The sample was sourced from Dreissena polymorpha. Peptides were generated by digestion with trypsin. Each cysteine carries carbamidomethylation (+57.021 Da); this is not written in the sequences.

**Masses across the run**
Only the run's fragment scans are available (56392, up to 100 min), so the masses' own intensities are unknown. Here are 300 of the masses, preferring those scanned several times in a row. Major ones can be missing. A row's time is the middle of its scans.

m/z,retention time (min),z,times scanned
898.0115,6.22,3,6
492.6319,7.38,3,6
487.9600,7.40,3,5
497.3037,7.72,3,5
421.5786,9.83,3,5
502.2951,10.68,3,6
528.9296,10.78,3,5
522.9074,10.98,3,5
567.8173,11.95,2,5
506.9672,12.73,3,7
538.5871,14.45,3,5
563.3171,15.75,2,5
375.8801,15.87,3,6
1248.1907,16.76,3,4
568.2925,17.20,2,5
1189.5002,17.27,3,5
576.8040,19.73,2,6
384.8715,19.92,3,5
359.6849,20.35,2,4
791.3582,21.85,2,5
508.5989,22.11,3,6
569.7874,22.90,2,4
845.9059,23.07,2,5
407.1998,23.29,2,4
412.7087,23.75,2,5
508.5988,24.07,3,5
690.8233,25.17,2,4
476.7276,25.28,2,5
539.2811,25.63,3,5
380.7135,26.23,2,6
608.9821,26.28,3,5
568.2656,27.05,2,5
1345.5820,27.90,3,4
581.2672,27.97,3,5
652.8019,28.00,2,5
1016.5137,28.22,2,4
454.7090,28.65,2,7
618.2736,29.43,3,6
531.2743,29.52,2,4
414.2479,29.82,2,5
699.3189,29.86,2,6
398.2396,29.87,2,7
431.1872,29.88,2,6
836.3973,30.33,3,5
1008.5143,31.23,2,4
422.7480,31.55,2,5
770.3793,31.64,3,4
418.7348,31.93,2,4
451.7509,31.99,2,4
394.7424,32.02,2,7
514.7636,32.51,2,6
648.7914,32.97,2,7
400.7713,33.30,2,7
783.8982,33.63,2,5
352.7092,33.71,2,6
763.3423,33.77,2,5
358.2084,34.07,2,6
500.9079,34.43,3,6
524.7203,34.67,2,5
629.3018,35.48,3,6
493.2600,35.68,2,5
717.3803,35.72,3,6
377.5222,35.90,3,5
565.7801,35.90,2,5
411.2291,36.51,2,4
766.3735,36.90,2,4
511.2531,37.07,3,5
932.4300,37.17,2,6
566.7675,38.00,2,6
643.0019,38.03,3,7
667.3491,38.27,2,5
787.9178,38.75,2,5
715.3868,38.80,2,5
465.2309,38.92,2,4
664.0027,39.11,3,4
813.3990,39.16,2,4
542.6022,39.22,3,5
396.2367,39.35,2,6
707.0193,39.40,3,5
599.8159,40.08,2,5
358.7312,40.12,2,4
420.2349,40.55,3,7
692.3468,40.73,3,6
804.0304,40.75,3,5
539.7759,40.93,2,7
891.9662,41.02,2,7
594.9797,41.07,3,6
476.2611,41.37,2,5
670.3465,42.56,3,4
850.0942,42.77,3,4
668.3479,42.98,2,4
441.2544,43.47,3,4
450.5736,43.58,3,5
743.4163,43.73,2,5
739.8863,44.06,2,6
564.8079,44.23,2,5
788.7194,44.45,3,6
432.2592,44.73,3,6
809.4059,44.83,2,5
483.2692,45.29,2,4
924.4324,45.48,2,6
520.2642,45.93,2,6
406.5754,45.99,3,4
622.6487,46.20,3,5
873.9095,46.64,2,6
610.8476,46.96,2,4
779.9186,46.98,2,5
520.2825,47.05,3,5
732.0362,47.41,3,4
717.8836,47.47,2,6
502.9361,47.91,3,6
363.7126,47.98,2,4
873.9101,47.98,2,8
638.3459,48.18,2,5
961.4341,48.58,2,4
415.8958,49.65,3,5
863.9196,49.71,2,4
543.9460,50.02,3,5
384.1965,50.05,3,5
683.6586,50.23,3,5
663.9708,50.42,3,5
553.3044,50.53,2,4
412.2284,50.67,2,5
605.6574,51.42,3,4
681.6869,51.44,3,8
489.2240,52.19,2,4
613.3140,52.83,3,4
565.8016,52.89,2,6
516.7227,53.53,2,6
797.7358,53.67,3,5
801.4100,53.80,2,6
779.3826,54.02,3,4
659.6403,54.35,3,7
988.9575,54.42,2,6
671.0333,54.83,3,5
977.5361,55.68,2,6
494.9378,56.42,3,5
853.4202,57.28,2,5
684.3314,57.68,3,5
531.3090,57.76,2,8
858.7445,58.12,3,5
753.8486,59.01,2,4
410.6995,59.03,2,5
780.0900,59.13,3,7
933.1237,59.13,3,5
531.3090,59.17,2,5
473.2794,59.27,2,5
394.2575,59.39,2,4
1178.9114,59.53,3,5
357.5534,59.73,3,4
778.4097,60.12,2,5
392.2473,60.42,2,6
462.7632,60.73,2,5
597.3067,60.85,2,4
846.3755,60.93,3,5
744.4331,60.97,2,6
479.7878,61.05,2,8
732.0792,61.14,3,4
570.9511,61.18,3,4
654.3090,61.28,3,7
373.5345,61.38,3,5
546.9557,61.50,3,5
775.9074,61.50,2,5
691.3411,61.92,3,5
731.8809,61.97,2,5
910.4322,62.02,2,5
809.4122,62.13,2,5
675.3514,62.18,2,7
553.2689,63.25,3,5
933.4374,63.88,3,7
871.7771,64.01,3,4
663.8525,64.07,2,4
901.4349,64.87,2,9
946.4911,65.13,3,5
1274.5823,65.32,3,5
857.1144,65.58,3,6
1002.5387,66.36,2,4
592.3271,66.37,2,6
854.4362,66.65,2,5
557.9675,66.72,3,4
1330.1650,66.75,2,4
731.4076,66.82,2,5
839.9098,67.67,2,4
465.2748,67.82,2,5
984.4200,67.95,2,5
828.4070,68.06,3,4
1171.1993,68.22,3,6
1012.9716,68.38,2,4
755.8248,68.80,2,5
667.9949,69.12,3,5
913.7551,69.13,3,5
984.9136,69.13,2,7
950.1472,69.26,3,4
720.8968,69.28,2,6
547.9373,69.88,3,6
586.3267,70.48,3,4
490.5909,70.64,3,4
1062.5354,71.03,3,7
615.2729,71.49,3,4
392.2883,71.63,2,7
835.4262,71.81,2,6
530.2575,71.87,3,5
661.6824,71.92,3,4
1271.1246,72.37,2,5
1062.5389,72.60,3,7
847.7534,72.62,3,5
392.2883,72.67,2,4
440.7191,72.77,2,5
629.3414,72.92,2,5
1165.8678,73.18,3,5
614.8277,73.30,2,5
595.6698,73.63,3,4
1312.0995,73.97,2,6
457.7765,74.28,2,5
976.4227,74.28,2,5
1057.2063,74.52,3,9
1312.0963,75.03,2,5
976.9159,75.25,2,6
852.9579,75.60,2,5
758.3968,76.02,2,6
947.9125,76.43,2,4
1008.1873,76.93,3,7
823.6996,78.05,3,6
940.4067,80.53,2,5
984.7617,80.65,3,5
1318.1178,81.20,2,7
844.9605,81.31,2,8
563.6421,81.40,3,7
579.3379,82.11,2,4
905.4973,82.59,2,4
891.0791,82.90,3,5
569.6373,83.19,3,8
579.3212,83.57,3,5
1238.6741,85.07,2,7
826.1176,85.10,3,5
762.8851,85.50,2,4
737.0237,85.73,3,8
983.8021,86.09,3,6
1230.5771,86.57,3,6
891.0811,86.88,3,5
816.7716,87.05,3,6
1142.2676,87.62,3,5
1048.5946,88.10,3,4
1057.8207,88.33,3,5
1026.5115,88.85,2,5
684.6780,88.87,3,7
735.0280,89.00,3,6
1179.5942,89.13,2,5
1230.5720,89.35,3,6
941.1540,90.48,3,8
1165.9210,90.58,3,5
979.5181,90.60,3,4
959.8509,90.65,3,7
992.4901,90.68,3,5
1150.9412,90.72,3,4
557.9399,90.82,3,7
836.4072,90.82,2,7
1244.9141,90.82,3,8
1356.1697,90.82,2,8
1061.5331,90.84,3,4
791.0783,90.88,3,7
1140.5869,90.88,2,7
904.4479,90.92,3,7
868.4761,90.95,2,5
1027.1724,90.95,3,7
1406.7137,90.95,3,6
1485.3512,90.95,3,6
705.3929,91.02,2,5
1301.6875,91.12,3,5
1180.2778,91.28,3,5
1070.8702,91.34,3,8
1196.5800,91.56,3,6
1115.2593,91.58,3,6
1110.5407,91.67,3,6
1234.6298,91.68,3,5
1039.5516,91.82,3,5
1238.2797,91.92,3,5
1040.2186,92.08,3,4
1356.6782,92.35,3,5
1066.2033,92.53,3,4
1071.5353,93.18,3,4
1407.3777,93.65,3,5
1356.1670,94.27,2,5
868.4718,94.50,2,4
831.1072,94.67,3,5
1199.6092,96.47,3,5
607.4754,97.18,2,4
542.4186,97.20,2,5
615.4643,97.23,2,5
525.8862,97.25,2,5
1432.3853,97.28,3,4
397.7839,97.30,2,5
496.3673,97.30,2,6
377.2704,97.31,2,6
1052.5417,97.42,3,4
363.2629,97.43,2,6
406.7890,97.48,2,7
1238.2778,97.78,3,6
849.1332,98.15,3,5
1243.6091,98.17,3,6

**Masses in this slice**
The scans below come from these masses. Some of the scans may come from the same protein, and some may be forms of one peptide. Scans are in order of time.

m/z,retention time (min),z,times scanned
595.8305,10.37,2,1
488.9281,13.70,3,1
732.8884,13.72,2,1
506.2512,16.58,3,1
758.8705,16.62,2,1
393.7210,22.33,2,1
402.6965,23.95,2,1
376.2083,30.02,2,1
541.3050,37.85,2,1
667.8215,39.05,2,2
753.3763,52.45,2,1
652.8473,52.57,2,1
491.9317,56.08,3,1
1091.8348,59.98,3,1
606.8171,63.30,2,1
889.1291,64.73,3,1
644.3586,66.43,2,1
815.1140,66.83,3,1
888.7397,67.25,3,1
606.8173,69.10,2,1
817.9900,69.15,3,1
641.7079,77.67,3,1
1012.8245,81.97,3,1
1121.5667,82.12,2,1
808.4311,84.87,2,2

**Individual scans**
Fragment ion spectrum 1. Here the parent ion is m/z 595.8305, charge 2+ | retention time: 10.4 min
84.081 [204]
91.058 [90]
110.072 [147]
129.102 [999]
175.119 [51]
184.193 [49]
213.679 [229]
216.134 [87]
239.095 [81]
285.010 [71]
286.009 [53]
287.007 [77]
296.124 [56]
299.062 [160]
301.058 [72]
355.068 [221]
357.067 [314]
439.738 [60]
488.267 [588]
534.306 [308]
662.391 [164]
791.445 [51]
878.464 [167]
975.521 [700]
What each peak is: 84.081: imm K-NH3, 175.119: y1, 216.134: b2, 439.738: y7(2+), 488.267: y8(2+), 534.306: y4, 662.391: y5, 791.445: y6, 878.464: y7, 975.521: y8
Sequence: SKPSEKPVYR
Assignment confidence: 0.99
From: Prenylcysteine lyase domain-containing protein (DPMN_011423, A0A9D4N3L3)

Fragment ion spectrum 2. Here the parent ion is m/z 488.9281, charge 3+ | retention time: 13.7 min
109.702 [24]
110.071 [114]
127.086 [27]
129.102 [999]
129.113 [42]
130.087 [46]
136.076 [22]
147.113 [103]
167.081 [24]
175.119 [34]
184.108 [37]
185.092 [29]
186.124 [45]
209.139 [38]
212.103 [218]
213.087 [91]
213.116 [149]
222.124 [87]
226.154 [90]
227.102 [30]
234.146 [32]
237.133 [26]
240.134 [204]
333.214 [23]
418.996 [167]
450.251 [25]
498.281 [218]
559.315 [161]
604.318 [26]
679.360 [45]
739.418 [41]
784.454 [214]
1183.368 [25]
What each peak is: 129.102: y1-H2O, 130.087: y1-NH3, 147.113: y1, 227.102: b4-NH3(2+), 234.146: y2, 240.134: b2-H2O, 333.214: y3, 498.281: y9(2+), 559.315: y5, 604.318: y11(2+), 784.454: y7
Sequence: EKPDPNPKPEVSK
Assignment confidence: 0.99
From: K Homology domain-containing protein (DPMN_093923, A0A9D4L6N8)

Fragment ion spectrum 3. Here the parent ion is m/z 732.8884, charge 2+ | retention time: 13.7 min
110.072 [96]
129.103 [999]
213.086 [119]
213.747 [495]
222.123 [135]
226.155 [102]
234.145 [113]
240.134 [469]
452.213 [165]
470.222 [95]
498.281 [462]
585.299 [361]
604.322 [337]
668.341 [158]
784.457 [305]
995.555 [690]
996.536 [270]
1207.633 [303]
Same neutral mass as scan 2, in a different charge state and at about the same time. Shared peaks include that scan's y2, y7, y9(2+) and y11(2+).
What each peak is: 129.103: y1-H2O, 213.086: int PD, 226.155: int KP, 234.145: y2, 240.134: b2-H2O, 452.213: b4-H2O, 470.222: b4, 498.281: y9(2+), 604.322: y11(2+), 784.457: y7, 995.555: y9, 1207.633: y11
Sequence: EKPDPNPKPEVSK
Assignment confidence: 0.90
From: K Homology domain-containing protein (DPMN_093923, A0A9D4L6N8)

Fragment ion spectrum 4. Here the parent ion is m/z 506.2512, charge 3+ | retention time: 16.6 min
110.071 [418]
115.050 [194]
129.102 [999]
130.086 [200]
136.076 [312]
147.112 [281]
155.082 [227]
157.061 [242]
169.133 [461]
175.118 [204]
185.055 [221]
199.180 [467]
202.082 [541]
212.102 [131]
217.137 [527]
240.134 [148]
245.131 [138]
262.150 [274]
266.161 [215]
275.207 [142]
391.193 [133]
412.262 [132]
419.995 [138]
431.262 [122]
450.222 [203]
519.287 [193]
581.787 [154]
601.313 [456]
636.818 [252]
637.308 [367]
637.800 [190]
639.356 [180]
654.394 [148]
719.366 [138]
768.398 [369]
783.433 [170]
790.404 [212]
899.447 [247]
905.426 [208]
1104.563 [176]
What each peak is: 110.071: imm H, 129.102: y1-H2O, 130.086: y1-NH3, 136.076: imm Y, 147.112: y1, 185.055: b2-NH3, 202.082: b2, 275.207: y2, 412.262: y3, 601.313: y10(2+), 654.394: y5, 783.433: y6, 1104.563: y9
Sequence: SNNPGTYEELHKK
Assignment confidence: 0.99
From: Uncharacterized protein (DPMN_079866, A0A9D4BIQ5)
Another precursor seems to contribute: LLQEKDAAEKESR (3+), giving 175.118: y1, 262.150: y2, 391.193: y3, 519.287: y4, 719.366: y6, 790.404: y7, 905.426: y8

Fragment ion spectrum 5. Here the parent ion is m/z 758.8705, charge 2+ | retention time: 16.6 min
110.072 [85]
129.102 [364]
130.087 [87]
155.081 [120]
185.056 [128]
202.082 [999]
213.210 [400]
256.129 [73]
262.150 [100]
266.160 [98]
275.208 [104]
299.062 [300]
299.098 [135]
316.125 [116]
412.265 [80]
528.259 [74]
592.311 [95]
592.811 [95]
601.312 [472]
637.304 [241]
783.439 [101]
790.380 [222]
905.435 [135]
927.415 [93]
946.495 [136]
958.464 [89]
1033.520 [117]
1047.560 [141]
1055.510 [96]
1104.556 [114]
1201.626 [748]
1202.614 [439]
Same neutral mass as scan 4, at another charge and at about the same time. Shared peaks include scan 4's b2, y2, y3, y6, y9 and y10(2+).
What each peak is: 110.072: imm H, 129.102: y1-H2O, 130.087: y1-NH3, 155.081: int PG, 185.056: b2-NH3, 202.082: b2, 256.129: int PGT, 266.160: int HK, 275.208: y2, 299.098: b3-NH3, 316.125: b3, 412.265: y3, 592.311: y10-H2O(2+), 592.811: y10-NH3(2+), 601.312: y10(2+), 783.439: y6, 946.495: y7, 1047.560: y8, 1104.556: y9, 1201.626: y10
Sequence: SNNPGTYEELHKK
Assignment confidence: 0.99
From: Uncharacterized protein (DPMN_079866, A0A9D4BIQ5)

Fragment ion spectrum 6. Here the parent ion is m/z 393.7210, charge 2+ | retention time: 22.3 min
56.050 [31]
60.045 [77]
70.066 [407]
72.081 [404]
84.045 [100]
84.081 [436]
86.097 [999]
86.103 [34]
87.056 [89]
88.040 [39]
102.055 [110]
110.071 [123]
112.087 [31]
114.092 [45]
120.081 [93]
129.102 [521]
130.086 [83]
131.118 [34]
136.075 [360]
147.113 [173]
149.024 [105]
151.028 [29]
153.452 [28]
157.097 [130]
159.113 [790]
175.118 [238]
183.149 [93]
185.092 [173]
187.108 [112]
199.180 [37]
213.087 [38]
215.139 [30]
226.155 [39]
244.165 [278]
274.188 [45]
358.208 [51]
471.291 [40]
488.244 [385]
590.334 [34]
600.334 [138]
What each peak is: 60.045: a1, 70.066: imm P, 72.081: imm V, 84.045: imm E-H2O, 84.081: imm K-NH3, 86.097: imm L/I, 87.056: imm N, 102.055: imm E, 129.102: y1-H2O, 130.086: y1-NH3, 147.113: y1, 159.113: a2, 187.108: b2, 226.155: y2-H2O, 244.165: y2, 358.208: y3, 471.291: y4, 600.334: y5
Sequence: SVEINPK
Assignment confidence: 0.99
From: Oxysterol-binding protein (DPMN_020997, A0A9D4NM65)

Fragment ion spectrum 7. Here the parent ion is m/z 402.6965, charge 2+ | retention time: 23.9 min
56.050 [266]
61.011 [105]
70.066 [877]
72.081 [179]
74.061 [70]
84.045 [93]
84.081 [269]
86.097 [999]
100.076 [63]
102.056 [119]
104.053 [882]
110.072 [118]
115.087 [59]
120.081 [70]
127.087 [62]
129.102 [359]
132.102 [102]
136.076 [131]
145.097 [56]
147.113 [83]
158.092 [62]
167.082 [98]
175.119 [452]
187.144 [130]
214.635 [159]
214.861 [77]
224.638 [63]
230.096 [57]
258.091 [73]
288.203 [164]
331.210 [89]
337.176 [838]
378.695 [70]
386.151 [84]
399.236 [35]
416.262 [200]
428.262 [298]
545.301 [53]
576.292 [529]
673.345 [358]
What each peak is: no assignments
Sequence: not identified

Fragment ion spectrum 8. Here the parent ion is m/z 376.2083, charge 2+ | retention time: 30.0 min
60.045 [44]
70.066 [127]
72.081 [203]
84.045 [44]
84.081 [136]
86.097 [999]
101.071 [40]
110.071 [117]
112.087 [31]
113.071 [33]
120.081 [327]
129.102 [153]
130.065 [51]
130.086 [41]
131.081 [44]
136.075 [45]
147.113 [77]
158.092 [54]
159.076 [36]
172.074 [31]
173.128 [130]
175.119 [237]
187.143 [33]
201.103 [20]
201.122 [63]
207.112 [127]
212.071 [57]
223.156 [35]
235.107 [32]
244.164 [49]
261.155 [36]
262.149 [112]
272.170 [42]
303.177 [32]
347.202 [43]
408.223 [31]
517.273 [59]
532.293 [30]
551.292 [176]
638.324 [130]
What each peak is: 60.045: imm S, 86.097: imm L/I, 112.087: imm R-NH3, 120.081: imm F, 158.092: y1-NH3, 173.128: a2, 175.119: y1, 201.122: b2, 347.202: y3, 551.292: y5, 638.324: y6
Sequence: LSGFTAR
Assignment confidence: 0.95
From: ABC transporter domain-containing protein (DPMN_091665, A0A9D4QZG1)

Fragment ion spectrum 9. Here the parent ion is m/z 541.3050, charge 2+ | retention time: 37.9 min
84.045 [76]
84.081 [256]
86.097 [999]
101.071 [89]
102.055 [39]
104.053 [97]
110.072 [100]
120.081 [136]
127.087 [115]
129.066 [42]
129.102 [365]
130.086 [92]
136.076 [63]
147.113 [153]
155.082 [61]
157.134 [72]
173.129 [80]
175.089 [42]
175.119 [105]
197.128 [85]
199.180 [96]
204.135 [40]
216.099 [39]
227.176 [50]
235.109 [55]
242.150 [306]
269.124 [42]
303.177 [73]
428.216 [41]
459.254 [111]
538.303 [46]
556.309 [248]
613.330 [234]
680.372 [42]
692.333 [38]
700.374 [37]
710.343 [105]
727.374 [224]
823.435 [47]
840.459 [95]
What each peak is: 84.081: imm K-NH3, 86.097: imm L/I, 101.071: a2, 127.087: int GP-CO, 129.066: b2, 129.102: y1-H2O, 130.086: y1-NH3, 147.113: y1, 155.082: int GP, 199.180: int LL-CO, 204.135: y2, 216.099: int GTG, 227.176: int LL, 242.150: b3, 269.124: int NGP, 459.254: y5, 538.303: y6-H2O, 556.309: y6, 613.330: y7, 710.343: y8-NH3, 727.374: y8, 823.435: y9-NH3, 840.459: y9
Sequence: GALLNGPPGTGK
Assignment confidence: 0.99
From: AAA+ ATPase domain-containing protein (DPMN_169694, A0A9D4DVQ0)

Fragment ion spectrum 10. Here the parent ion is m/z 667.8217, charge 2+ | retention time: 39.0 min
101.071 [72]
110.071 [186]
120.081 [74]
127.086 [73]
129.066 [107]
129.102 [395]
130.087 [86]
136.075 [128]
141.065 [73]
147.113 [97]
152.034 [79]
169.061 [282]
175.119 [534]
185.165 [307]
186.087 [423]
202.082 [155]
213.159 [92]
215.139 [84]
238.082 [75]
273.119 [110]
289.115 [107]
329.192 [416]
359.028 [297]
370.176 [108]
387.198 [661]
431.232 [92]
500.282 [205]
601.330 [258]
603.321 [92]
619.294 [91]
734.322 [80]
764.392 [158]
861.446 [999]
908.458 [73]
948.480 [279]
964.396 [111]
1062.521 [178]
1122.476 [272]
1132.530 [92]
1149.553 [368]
What each peak is: 101.071: imm Q, 136.075: imm Y, 169.061: b2-NH3, 175.119: y1, 186.087: b2, 202.082: int SN, 215.139: int TL, 273.119: b3, 289.115: int SNS, 370.176: y3-NH3, 387.198: y3, 500.282: y4, 601.330: y5, 764.392: y6, 861.446: y7, 948.480: y8, 1062.521: y9, 1132.530: y10-NH3, 1149.553: y10
Sequence: GQSNSPYTLPDR
Assignment confidence: 0.99
From: galactosylceramidase (DPMN_165280, A0A9D4IUG5)

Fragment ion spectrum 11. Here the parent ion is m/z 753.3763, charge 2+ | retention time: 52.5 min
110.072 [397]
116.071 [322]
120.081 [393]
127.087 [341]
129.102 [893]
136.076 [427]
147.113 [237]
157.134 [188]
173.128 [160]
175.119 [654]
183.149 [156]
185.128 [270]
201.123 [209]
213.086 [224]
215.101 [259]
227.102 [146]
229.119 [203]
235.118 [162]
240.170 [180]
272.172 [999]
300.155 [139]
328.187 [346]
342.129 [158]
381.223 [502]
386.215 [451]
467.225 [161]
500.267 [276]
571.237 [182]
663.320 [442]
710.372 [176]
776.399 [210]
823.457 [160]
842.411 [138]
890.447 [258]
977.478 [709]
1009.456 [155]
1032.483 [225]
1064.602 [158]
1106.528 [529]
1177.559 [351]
What each peak is: no assignments
Sequence: none found

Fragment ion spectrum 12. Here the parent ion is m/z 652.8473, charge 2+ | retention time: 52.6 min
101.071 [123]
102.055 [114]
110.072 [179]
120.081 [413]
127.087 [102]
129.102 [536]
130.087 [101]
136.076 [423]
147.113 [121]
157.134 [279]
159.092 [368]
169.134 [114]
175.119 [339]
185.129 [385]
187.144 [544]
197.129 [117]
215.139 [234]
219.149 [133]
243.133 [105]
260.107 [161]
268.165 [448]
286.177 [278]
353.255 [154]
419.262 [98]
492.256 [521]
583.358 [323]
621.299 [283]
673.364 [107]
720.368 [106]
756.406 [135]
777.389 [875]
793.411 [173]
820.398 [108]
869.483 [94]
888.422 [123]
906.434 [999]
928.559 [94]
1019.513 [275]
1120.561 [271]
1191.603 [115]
What each peak is: 102.055: imm E, 136.076: imm Y, 157.134: a2, 175.119: y1, 185.129: b2, 187.144: int TI-CO, 197.129: int TI-H2O, 215.139: int TI, 243.133: int IE, 268.165: b3-H2O, 286.177: b3, 492.256: y4, 621.299: y5, 720.368: y6, 777.389: y7, 888.422: y8-H2O, 906.434: y8, 1019.513: y9, 1120.561: y10, 1191.603: y11
Sequence: LATIEGVEGPYR
Assignment confidence: 0.99
From: Uncharacterized protein (DPMN_002014, A0A9D4RTF1)

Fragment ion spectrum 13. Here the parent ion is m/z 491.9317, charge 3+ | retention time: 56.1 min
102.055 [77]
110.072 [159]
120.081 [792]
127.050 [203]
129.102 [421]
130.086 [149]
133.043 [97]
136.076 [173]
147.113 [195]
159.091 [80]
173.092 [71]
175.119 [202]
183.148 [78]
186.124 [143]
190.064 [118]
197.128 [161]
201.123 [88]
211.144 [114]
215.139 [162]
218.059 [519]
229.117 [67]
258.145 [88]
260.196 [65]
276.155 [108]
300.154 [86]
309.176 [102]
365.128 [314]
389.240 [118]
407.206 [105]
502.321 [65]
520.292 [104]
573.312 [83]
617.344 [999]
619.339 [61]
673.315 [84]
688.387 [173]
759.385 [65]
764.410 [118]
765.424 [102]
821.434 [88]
What each peak is: 102.055: imm E, 129.102: y1-H2O, 130.086: y1-NH3, 147.113: y1, 186.124: a2, 258.145: y2-H2O, 276.155: y2, 300.154: int LAD, 309.176: y5(2+), 389.240: y3, 502.321: y4, 617.344: y5, 673.315: b6, 688.387: y6
Sequence: NVKDSELADILEK
Assignment confidence: 0.99
From: ABC transporter domain-containing protein (DPMN_091665, A0A9D4QZG1)

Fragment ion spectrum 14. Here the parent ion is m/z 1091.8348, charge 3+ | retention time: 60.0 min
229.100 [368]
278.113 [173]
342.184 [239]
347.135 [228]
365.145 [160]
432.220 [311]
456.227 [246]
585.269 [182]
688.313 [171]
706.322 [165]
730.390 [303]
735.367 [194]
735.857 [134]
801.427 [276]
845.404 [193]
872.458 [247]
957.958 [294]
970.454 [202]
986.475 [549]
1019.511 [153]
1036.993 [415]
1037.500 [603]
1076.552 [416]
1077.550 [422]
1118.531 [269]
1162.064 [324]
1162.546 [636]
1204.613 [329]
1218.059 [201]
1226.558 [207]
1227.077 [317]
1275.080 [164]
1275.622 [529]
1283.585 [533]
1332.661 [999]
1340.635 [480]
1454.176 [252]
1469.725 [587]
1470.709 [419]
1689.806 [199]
What each peak is: 229.100: int PM, 278.113: b3, 342.184: int PML, 347.135: b4-H2O, 365.145: b4, 432.220: y4, 456.227: int PMLN, 585.269: int PMLNE, 688.313: b7-H2O, 706.322: b7, 730.390: y7, 735.367: y15(2+), 801.427: y8, 845.404: y17(2+), 872.458: y9, 957.958: y19(2+), 986.475: y20(2+), 1019.511: y10, 1036.993: y21(2+), 1037.500: y21(2+)+i, 1076.552: y11, 1077.550: y11+i, 1118.531: y22(2+), 1204.613: y12, 1218.059: y24-NH3(2+), 1226.558: y24(2+), 1275.080: y25-NH3(2+), 1283.585: y25(2+), 1332.661: y14, 1454.176: y28(2+), 1469.725: y15, 1689.806: y17
Sequence: YGGSPMLNESYTGPQGYHGAQGFAAAQVGAER with an M+2 precursor
Assignment confidence: 0.99
From: K Homology domain-containing protein (DPMN_093923, A0A9D4L6N8)

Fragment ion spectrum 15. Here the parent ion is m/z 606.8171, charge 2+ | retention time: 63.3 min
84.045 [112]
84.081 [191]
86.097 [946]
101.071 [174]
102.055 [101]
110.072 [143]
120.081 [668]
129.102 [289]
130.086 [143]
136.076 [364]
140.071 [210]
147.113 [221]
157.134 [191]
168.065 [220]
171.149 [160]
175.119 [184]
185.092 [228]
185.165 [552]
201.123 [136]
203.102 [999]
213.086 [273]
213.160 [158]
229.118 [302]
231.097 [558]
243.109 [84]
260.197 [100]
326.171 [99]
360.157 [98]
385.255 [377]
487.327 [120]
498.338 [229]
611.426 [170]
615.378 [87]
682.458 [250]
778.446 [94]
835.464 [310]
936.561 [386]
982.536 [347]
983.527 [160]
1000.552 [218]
What each peak is: 84.045: imm E-H2O, 84.081: imm K-NH3, 86.097: imm L/I, 101.071: imm Q, 102.055: imm E, 120.081: imm F, 129.102: y1-H2O, 130.086: y1-NH3, 136.076: imm Y, 147.113: y1, 203.102: a2, 213.086: b2-H2O, 231.097: b2, 243.109: int QN, 260.197: y2, 360.157: b3-H2O, 487.327: y4, 615.378: y5, 778.446: y6, 835.464: y7, 982.536: y8
Sequence: TEFGYQNLLK
Assignment confidence: 0.99
From: Peptidase S1 domain-containing protein (DPMN_026703, A0A9D4RDS5)

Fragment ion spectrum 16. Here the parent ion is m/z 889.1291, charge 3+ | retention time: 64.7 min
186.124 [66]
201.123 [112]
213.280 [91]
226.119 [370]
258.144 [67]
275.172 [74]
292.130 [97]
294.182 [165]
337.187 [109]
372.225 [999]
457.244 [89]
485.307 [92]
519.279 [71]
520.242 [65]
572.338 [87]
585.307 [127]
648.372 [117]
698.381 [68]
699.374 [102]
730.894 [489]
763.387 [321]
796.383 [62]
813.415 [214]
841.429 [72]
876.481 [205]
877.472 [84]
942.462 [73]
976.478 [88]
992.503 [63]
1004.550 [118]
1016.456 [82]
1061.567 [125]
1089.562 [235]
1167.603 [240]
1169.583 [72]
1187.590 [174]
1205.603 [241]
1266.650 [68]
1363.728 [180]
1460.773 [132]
What each peak is: 186.124: b2, 201.123: int VT, 226.119: int PQ, 258.144: y2-NH3, 275.172: y2, 292.130: int YQ, 294.182: int PPV, 372.225: y3, 457.244: int PPVY, 485.307: y4, 520.242: int YQID, 572.338: b6, 585.307: int PPVYQ, 648.372: y5, 730.894: y12(2+), 876.481: y7, 1004.550: y8, 1167.603: y9, 1187.590: b13-H2O, 1205.603: b13, 1363.728: y11, 1460.773: y12
Sequence: GKVTSVSLSSDGSPPVYQIDYLPQK
Assignment confidence: 0.99
From: Prenylcysteine lyase domain-containing protein (DPMN_011423, A0A9D4N3L3)

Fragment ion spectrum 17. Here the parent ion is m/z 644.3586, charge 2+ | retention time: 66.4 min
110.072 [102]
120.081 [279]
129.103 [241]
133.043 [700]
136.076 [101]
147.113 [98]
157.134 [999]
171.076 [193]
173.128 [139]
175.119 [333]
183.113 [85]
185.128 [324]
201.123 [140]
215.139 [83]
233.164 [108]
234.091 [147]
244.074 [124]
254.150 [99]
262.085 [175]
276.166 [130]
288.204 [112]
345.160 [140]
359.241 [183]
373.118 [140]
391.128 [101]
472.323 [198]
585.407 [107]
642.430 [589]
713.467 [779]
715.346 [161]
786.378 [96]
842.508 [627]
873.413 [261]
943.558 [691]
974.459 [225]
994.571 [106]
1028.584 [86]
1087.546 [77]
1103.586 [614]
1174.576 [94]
What each peak is: no assignments
Sequence: no confident match
Several fragments fit a peptide of similar m/z: LSLTSAFYETR (2+), giving 175.119: y1, 201.123: b2, 276.166: y2, 715.346: y5, 786.378: y6, 873.413: y7, 974.459: y8, 1087.546: y9, 1174.576: y10

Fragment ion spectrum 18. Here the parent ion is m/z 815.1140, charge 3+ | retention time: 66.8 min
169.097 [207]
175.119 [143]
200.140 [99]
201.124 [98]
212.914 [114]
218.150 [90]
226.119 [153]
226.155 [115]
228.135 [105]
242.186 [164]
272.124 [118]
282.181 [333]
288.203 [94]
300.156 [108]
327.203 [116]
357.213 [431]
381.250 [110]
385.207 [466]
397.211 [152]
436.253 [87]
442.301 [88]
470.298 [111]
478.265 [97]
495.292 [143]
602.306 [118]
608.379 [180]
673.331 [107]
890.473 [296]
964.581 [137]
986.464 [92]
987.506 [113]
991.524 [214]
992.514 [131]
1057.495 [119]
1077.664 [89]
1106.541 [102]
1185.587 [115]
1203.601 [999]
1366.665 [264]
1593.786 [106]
What each peak is: 169.097: int PA, 200.140: y2-H2O, 201.124: y2-NH3, 218.150: y2, 226.155: int PK, 228.135: int NL, 242.186: b2, 282.181: int LPA, 327.203: int LVN, 357.213: b3, 381.250: int PALV, 397.211: y7(2+), 436.253: y4, 442.301: a4, 470.298: b4, 495.292: int PALVN, 602.306: y11(2+), 608.379: int PALVNL, 673.331: int PKNDAF, 890.473: y8, 964.581: b9, 987.506: y18(2+), 991.524: y9, 1077.664: b10, 1106.541: y10, 1185.587: y11-H2O, 1203.601: y11, 1366.665: y12, 1593.786: y14
Sequence: IKDLPALVNLYPDTPKNDAFAK
Assignment confidence: 0.99
From: SH2 domain-containing protein (DPMN_079460, A0A9D3YT53)

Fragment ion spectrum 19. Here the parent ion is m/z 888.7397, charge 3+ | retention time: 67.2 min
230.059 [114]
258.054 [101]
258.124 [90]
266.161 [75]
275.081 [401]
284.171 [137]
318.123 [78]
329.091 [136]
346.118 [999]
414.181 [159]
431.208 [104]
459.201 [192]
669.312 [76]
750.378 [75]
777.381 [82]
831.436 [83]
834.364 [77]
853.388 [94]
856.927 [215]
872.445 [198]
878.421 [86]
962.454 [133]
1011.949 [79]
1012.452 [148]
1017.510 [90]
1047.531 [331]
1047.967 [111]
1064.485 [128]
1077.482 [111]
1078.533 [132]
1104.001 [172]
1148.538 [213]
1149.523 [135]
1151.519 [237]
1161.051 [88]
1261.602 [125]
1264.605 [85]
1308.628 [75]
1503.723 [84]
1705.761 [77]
What each peak is: 431.208: y8-NH3(2+), 777.381: y7, 878.421: y8, 1064.485: y10, 1148.538: y20(2+), 1151.519: y11, 1264.605: y12
Sequence: YFGHYDKIDEMLSGETATDRSDL with an M+1 precursor
Assignment confidence: 0.90
From: Prenylcysteine lyase domain-containing protein (DPMN_011423, A0A9D4N3L3)

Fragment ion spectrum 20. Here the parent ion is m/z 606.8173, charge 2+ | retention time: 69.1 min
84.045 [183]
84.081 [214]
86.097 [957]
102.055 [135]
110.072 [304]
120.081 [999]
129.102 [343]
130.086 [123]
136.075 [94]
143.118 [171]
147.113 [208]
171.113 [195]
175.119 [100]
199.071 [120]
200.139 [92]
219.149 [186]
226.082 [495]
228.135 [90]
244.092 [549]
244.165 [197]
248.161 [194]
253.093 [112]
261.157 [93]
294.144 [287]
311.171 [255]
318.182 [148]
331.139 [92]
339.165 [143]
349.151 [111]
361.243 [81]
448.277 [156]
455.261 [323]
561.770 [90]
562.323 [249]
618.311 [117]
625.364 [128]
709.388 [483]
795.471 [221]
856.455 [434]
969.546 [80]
What each peak is: 84.045: imm E-H2O, 84.081: imm K-NH3, 86.097: imm L/I, 102.055: a1, 120.081: imm F, 129.102: y1-H2O, 130.086: y1-NH3, 147.113: y1, 200.139: int NI-CO, 226.082: b2-H2O, 228.135: int NI, 244.092: b2, 248.161: y2, 331.139: int FNS-H2O, 339.165: b3-H2O, 349.151: int FNS, 361.243: y3, 448.277: y4, 562.323: y5, 709.388: y6, 856.455: y7, 969.546: y8
Sequence: ENIFFNSLTK
Assignment confidence: 0.99
From: Prenylcysteine lyase domain-containing protein (DPMN_011423, A0A9D4N3L3)

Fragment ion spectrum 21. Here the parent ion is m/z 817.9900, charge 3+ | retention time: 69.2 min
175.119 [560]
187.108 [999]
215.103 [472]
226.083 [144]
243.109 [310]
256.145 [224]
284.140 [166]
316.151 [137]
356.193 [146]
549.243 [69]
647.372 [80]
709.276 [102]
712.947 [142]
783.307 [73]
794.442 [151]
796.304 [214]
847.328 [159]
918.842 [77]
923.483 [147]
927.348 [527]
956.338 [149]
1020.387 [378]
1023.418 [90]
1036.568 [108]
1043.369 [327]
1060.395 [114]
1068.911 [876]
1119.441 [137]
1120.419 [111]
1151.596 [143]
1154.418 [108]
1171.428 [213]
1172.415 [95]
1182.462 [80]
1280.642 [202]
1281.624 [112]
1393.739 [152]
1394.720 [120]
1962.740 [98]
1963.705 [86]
What each peak is: no assignments
Sequence: no confident match
Several fragments fit a peptide of similar m/z: NQLEDLEFSSAAAIK (2+), giving 243.109: b2, 356.193: b3, 647.372: y7, 794.442: y8, 923.483: y9, 1036.568: y10, 1151.596: y11, 1280.642: y12

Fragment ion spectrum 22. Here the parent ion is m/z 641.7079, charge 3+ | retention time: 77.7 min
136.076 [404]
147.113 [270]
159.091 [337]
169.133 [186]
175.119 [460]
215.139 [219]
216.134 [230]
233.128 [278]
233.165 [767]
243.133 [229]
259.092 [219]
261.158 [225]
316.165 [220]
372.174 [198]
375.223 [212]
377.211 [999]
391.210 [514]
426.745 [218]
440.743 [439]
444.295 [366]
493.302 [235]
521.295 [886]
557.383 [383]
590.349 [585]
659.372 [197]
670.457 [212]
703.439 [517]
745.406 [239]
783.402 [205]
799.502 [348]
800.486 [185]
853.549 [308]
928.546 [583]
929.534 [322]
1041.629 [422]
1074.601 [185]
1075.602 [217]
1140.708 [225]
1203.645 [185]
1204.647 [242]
What each peak is: 136.076: imm Y, 175.119: y1, 372.174: int IEE, 391.210: b6(2+), 440.743: b7(2+), 444.295: y4, 493.302: a4, 521.295: b4, 557.383: y5, 670.457: y6, 799.502: y7, 928.546: y8, 1041.629: y9, 1140.708: y10
Sequence: IRNHPYVIEEILGLVR with an M+2 precursor
Assignment confidence: 0.99
From: B box-type domain-containing protein (DPMN_094755, A0A9D4R2Y3)

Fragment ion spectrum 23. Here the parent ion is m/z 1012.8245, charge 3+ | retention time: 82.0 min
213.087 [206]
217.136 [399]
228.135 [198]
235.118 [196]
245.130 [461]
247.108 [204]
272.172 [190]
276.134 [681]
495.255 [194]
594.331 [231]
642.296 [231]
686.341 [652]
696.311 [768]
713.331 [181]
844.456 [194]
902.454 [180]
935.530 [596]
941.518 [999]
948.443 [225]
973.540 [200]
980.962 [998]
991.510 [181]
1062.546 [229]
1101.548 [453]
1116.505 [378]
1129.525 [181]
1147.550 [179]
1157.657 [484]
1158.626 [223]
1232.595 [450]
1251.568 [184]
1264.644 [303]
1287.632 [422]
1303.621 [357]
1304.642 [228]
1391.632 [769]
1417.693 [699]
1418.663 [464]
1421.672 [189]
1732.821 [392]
What each peak is: 228.135: int VQ, 235.118: int PH, 276.134: b2, 495.255: y4, 594.331: y5, 642.296: b6, 696.311: b13(2+), 713.331: b7, 844.456: y7, 941.518: y8, 1101.548: y9, 1129.525: b11-H2O, 1147.550: b11, 1232.595: y10, 1303.621: y11, 1391.632: b13, 1418.663: y12, 1732.821: b16
Sequence: FQATGHAFSTVEDLLN[Deamidated]AMCPHLVQYGK with an M+1 precursor
Assignment confidence: 0.60
Could also be: FQATGHAFSTVEDLLNAMCPHLVQYGK with an M+2 precursor, 0.30
The 1 Da shift has two readings: isotope or deamidation.
From: Prenylcysteine lyase domain-containing protein (DPMN_011423, A0A9D4N3L3)

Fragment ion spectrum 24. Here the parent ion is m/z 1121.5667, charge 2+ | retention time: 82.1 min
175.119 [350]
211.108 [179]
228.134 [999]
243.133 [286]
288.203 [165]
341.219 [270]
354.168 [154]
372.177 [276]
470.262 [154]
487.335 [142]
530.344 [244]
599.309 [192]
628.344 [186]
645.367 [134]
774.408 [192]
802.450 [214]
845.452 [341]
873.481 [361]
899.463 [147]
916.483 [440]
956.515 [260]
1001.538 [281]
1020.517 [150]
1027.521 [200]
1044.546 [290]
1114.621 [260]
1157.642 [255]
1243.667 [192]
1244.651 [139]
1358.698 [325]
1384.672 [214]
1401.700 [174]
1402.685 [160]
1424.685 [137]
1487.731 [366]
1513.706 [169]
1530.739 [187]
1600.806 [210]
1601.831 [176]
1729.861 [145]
What each peak is: no assignments
Sequence: unassigned

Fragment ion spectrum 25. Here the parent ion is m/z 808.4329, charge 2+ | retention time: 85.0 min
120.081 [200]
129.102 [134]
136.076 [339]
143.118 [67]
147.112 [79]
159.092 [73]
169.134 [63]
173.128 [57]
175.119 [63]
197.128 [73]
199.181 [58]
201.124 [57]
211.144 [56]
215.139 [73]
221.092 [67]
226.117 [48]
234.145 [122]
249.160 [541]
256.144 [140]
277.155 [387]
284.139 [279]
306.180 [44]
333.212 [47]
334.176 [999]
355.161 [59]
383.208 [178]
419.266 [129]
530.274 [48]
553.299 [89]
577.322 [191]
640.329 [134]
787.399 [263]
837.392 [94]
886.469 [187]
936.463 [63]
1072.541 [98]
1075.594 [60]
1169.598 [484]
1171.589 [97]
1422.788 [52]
What each peak is: 120.081: imm F, 129.102: y1-H2O, 136.076: imm Y, 147.112: y1, 159.092: imm W, 211.144: int LP, 221.092: int YG, 234.145: y2, 249.160: a2, 256.144: int PW-CO, 277.155: b2, 284.139: int PW, 306.180: a3, 333.212: y3, 334.176: b3, 383.208: int PWV, 530.274: int PWVF, 553.299: y5, 640.329: y6, 787.399: y7, 886.469: y8, 1072.541: y9, 1169.598: y10
Sequence: LYGLPWVFSGYVSK
Assignment confidence: 0.99
From: galactosylceramidase (DPMN_165280, A0A9D4IUG5)

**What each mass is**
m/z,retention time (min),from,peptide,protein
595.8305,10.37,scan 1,SKPSEKPVYR,Prenylcysteine lyase domain-containing protein (A0A9D4N3L3)
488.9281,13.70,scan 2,EKPDPNPKPEVSK,K Homology domain-containing protein (A0A9D4L6N8)
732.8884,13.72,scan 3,EKPDPNPKPEVSK,K Homology domain-containing protein (A0A9D4L6N8)
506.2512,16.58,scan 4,SNNPGTYEELHKK,Uncharacterized protein (A0A9D4BIQ5)
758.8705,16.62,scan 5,SNNPGTYEELHKK,Uncharacterized protein (A0A9D4BIQ5)
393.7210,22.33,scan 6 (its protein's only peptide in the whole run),SVEINPK,Oxysterol-binding protein (A0A9D4NM65) (rests on one peptide)
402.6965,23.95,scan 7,unknown,-
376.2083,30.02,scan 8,LSGFTAR,ABC transporter domain-containing protein (A0A9D4QZG1)
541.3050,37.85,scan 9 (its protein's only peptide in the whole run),GALLNGPPGTGK,AAA+ ATPase domain-containing protein (A0A9D4DVQ0) (rests on one peptide)
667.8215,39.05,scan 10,GQSNSPYTLPDR,galactosylceramidase (A0A9D4IUG5)
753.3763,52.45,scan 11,unknown,-
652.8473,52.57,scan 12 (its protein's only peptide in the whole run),LATIEGVEGPYR,Uncharacterized protein (A0A9D4RTF1) (rests on one peptide)
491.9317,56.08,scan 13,NVKDSELADILEK,ABC transporter domain-containing protein (A0A9D4QZG1)
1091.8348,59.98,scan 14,YGGSPMLNESYTGPQGYHGAQGFAAAQVGAER with an M+2 precursor,K Homology domain-containing protein (A0A9D4L6N8)
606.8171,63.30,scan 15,TEFGYQNLLK,Peptidase S1 domain-containing protein (A0A9D4RDS5)
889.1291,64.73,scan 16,GKVTSVSLSSDGSPPVYQIDYLPQK,Prenylcysteine lyase domain-containing protein (A0A9D4N3L3)
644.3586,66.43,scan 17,unknown,-
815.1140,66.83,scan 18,IKDLPALVNLYPDTPKNDAFAK,SH2 domain-containing protein (A0A9D3YT53)
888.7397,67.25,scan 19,YFGHYDKIDEMLSGETATDRSDL with an M+1 precursor,Prenylcysteine lyase domain-containing protein (A0A9D4N3L3)
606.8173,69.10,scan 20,ENIFFNSLTK,Prenylcysteine lyase domain-containing protein (A0A9D4N3L3)
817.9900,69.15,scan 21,unknown,-
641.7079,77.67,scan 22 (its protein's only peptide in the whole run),IRNHPYVIEEILGLVR with an M+2 precursor,B box-type domain-containing protein (A0A9D4R2Y3) (rests on one peptide)
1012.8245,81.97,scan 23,FQATGHAFSTVEDLLN[Deamidated]AMCPHLVQYGK with an M+1 precursor (uncertain),Prenylcysteine lyase domain-containing protein (A0A9D4N3L3)
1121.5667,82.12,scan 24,unknown,-
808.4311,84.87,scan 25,LYGLPWVFSGYVSK,galactosylceramidase (A0A9D4IUG5)

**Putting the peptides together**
- Scans 1, 16, 19, 20 and 23: 5 peptides of Prenylcysteine lyase domain-containing protein (DPMN_011423, A0A9D4N3L3). These scans cover residues 169-195, 271-295, 374-383, 391-400 and 479-501 of its 501 residues.
- Scans 2, 3 and 14: 2 peptides of K Homology domain-containing protein (DPMN_093923, A0A9D4L6N8). These scans cover residues 102-114 and 396-427 of its 541 residues.
- Scans 8 and 13: 2 peptides of ABC transporter domain-containing protein (DPMN_091665, A0A9D4QZG1). These scans cover residues 222-228 and 374-386 of its 425 residues.
- Scans 10 and 25: 2 peptides of galactosylceramidase (DPMN_165280, A0A9D4IUG5). These scans cover residues 121-146 of its 672 residues.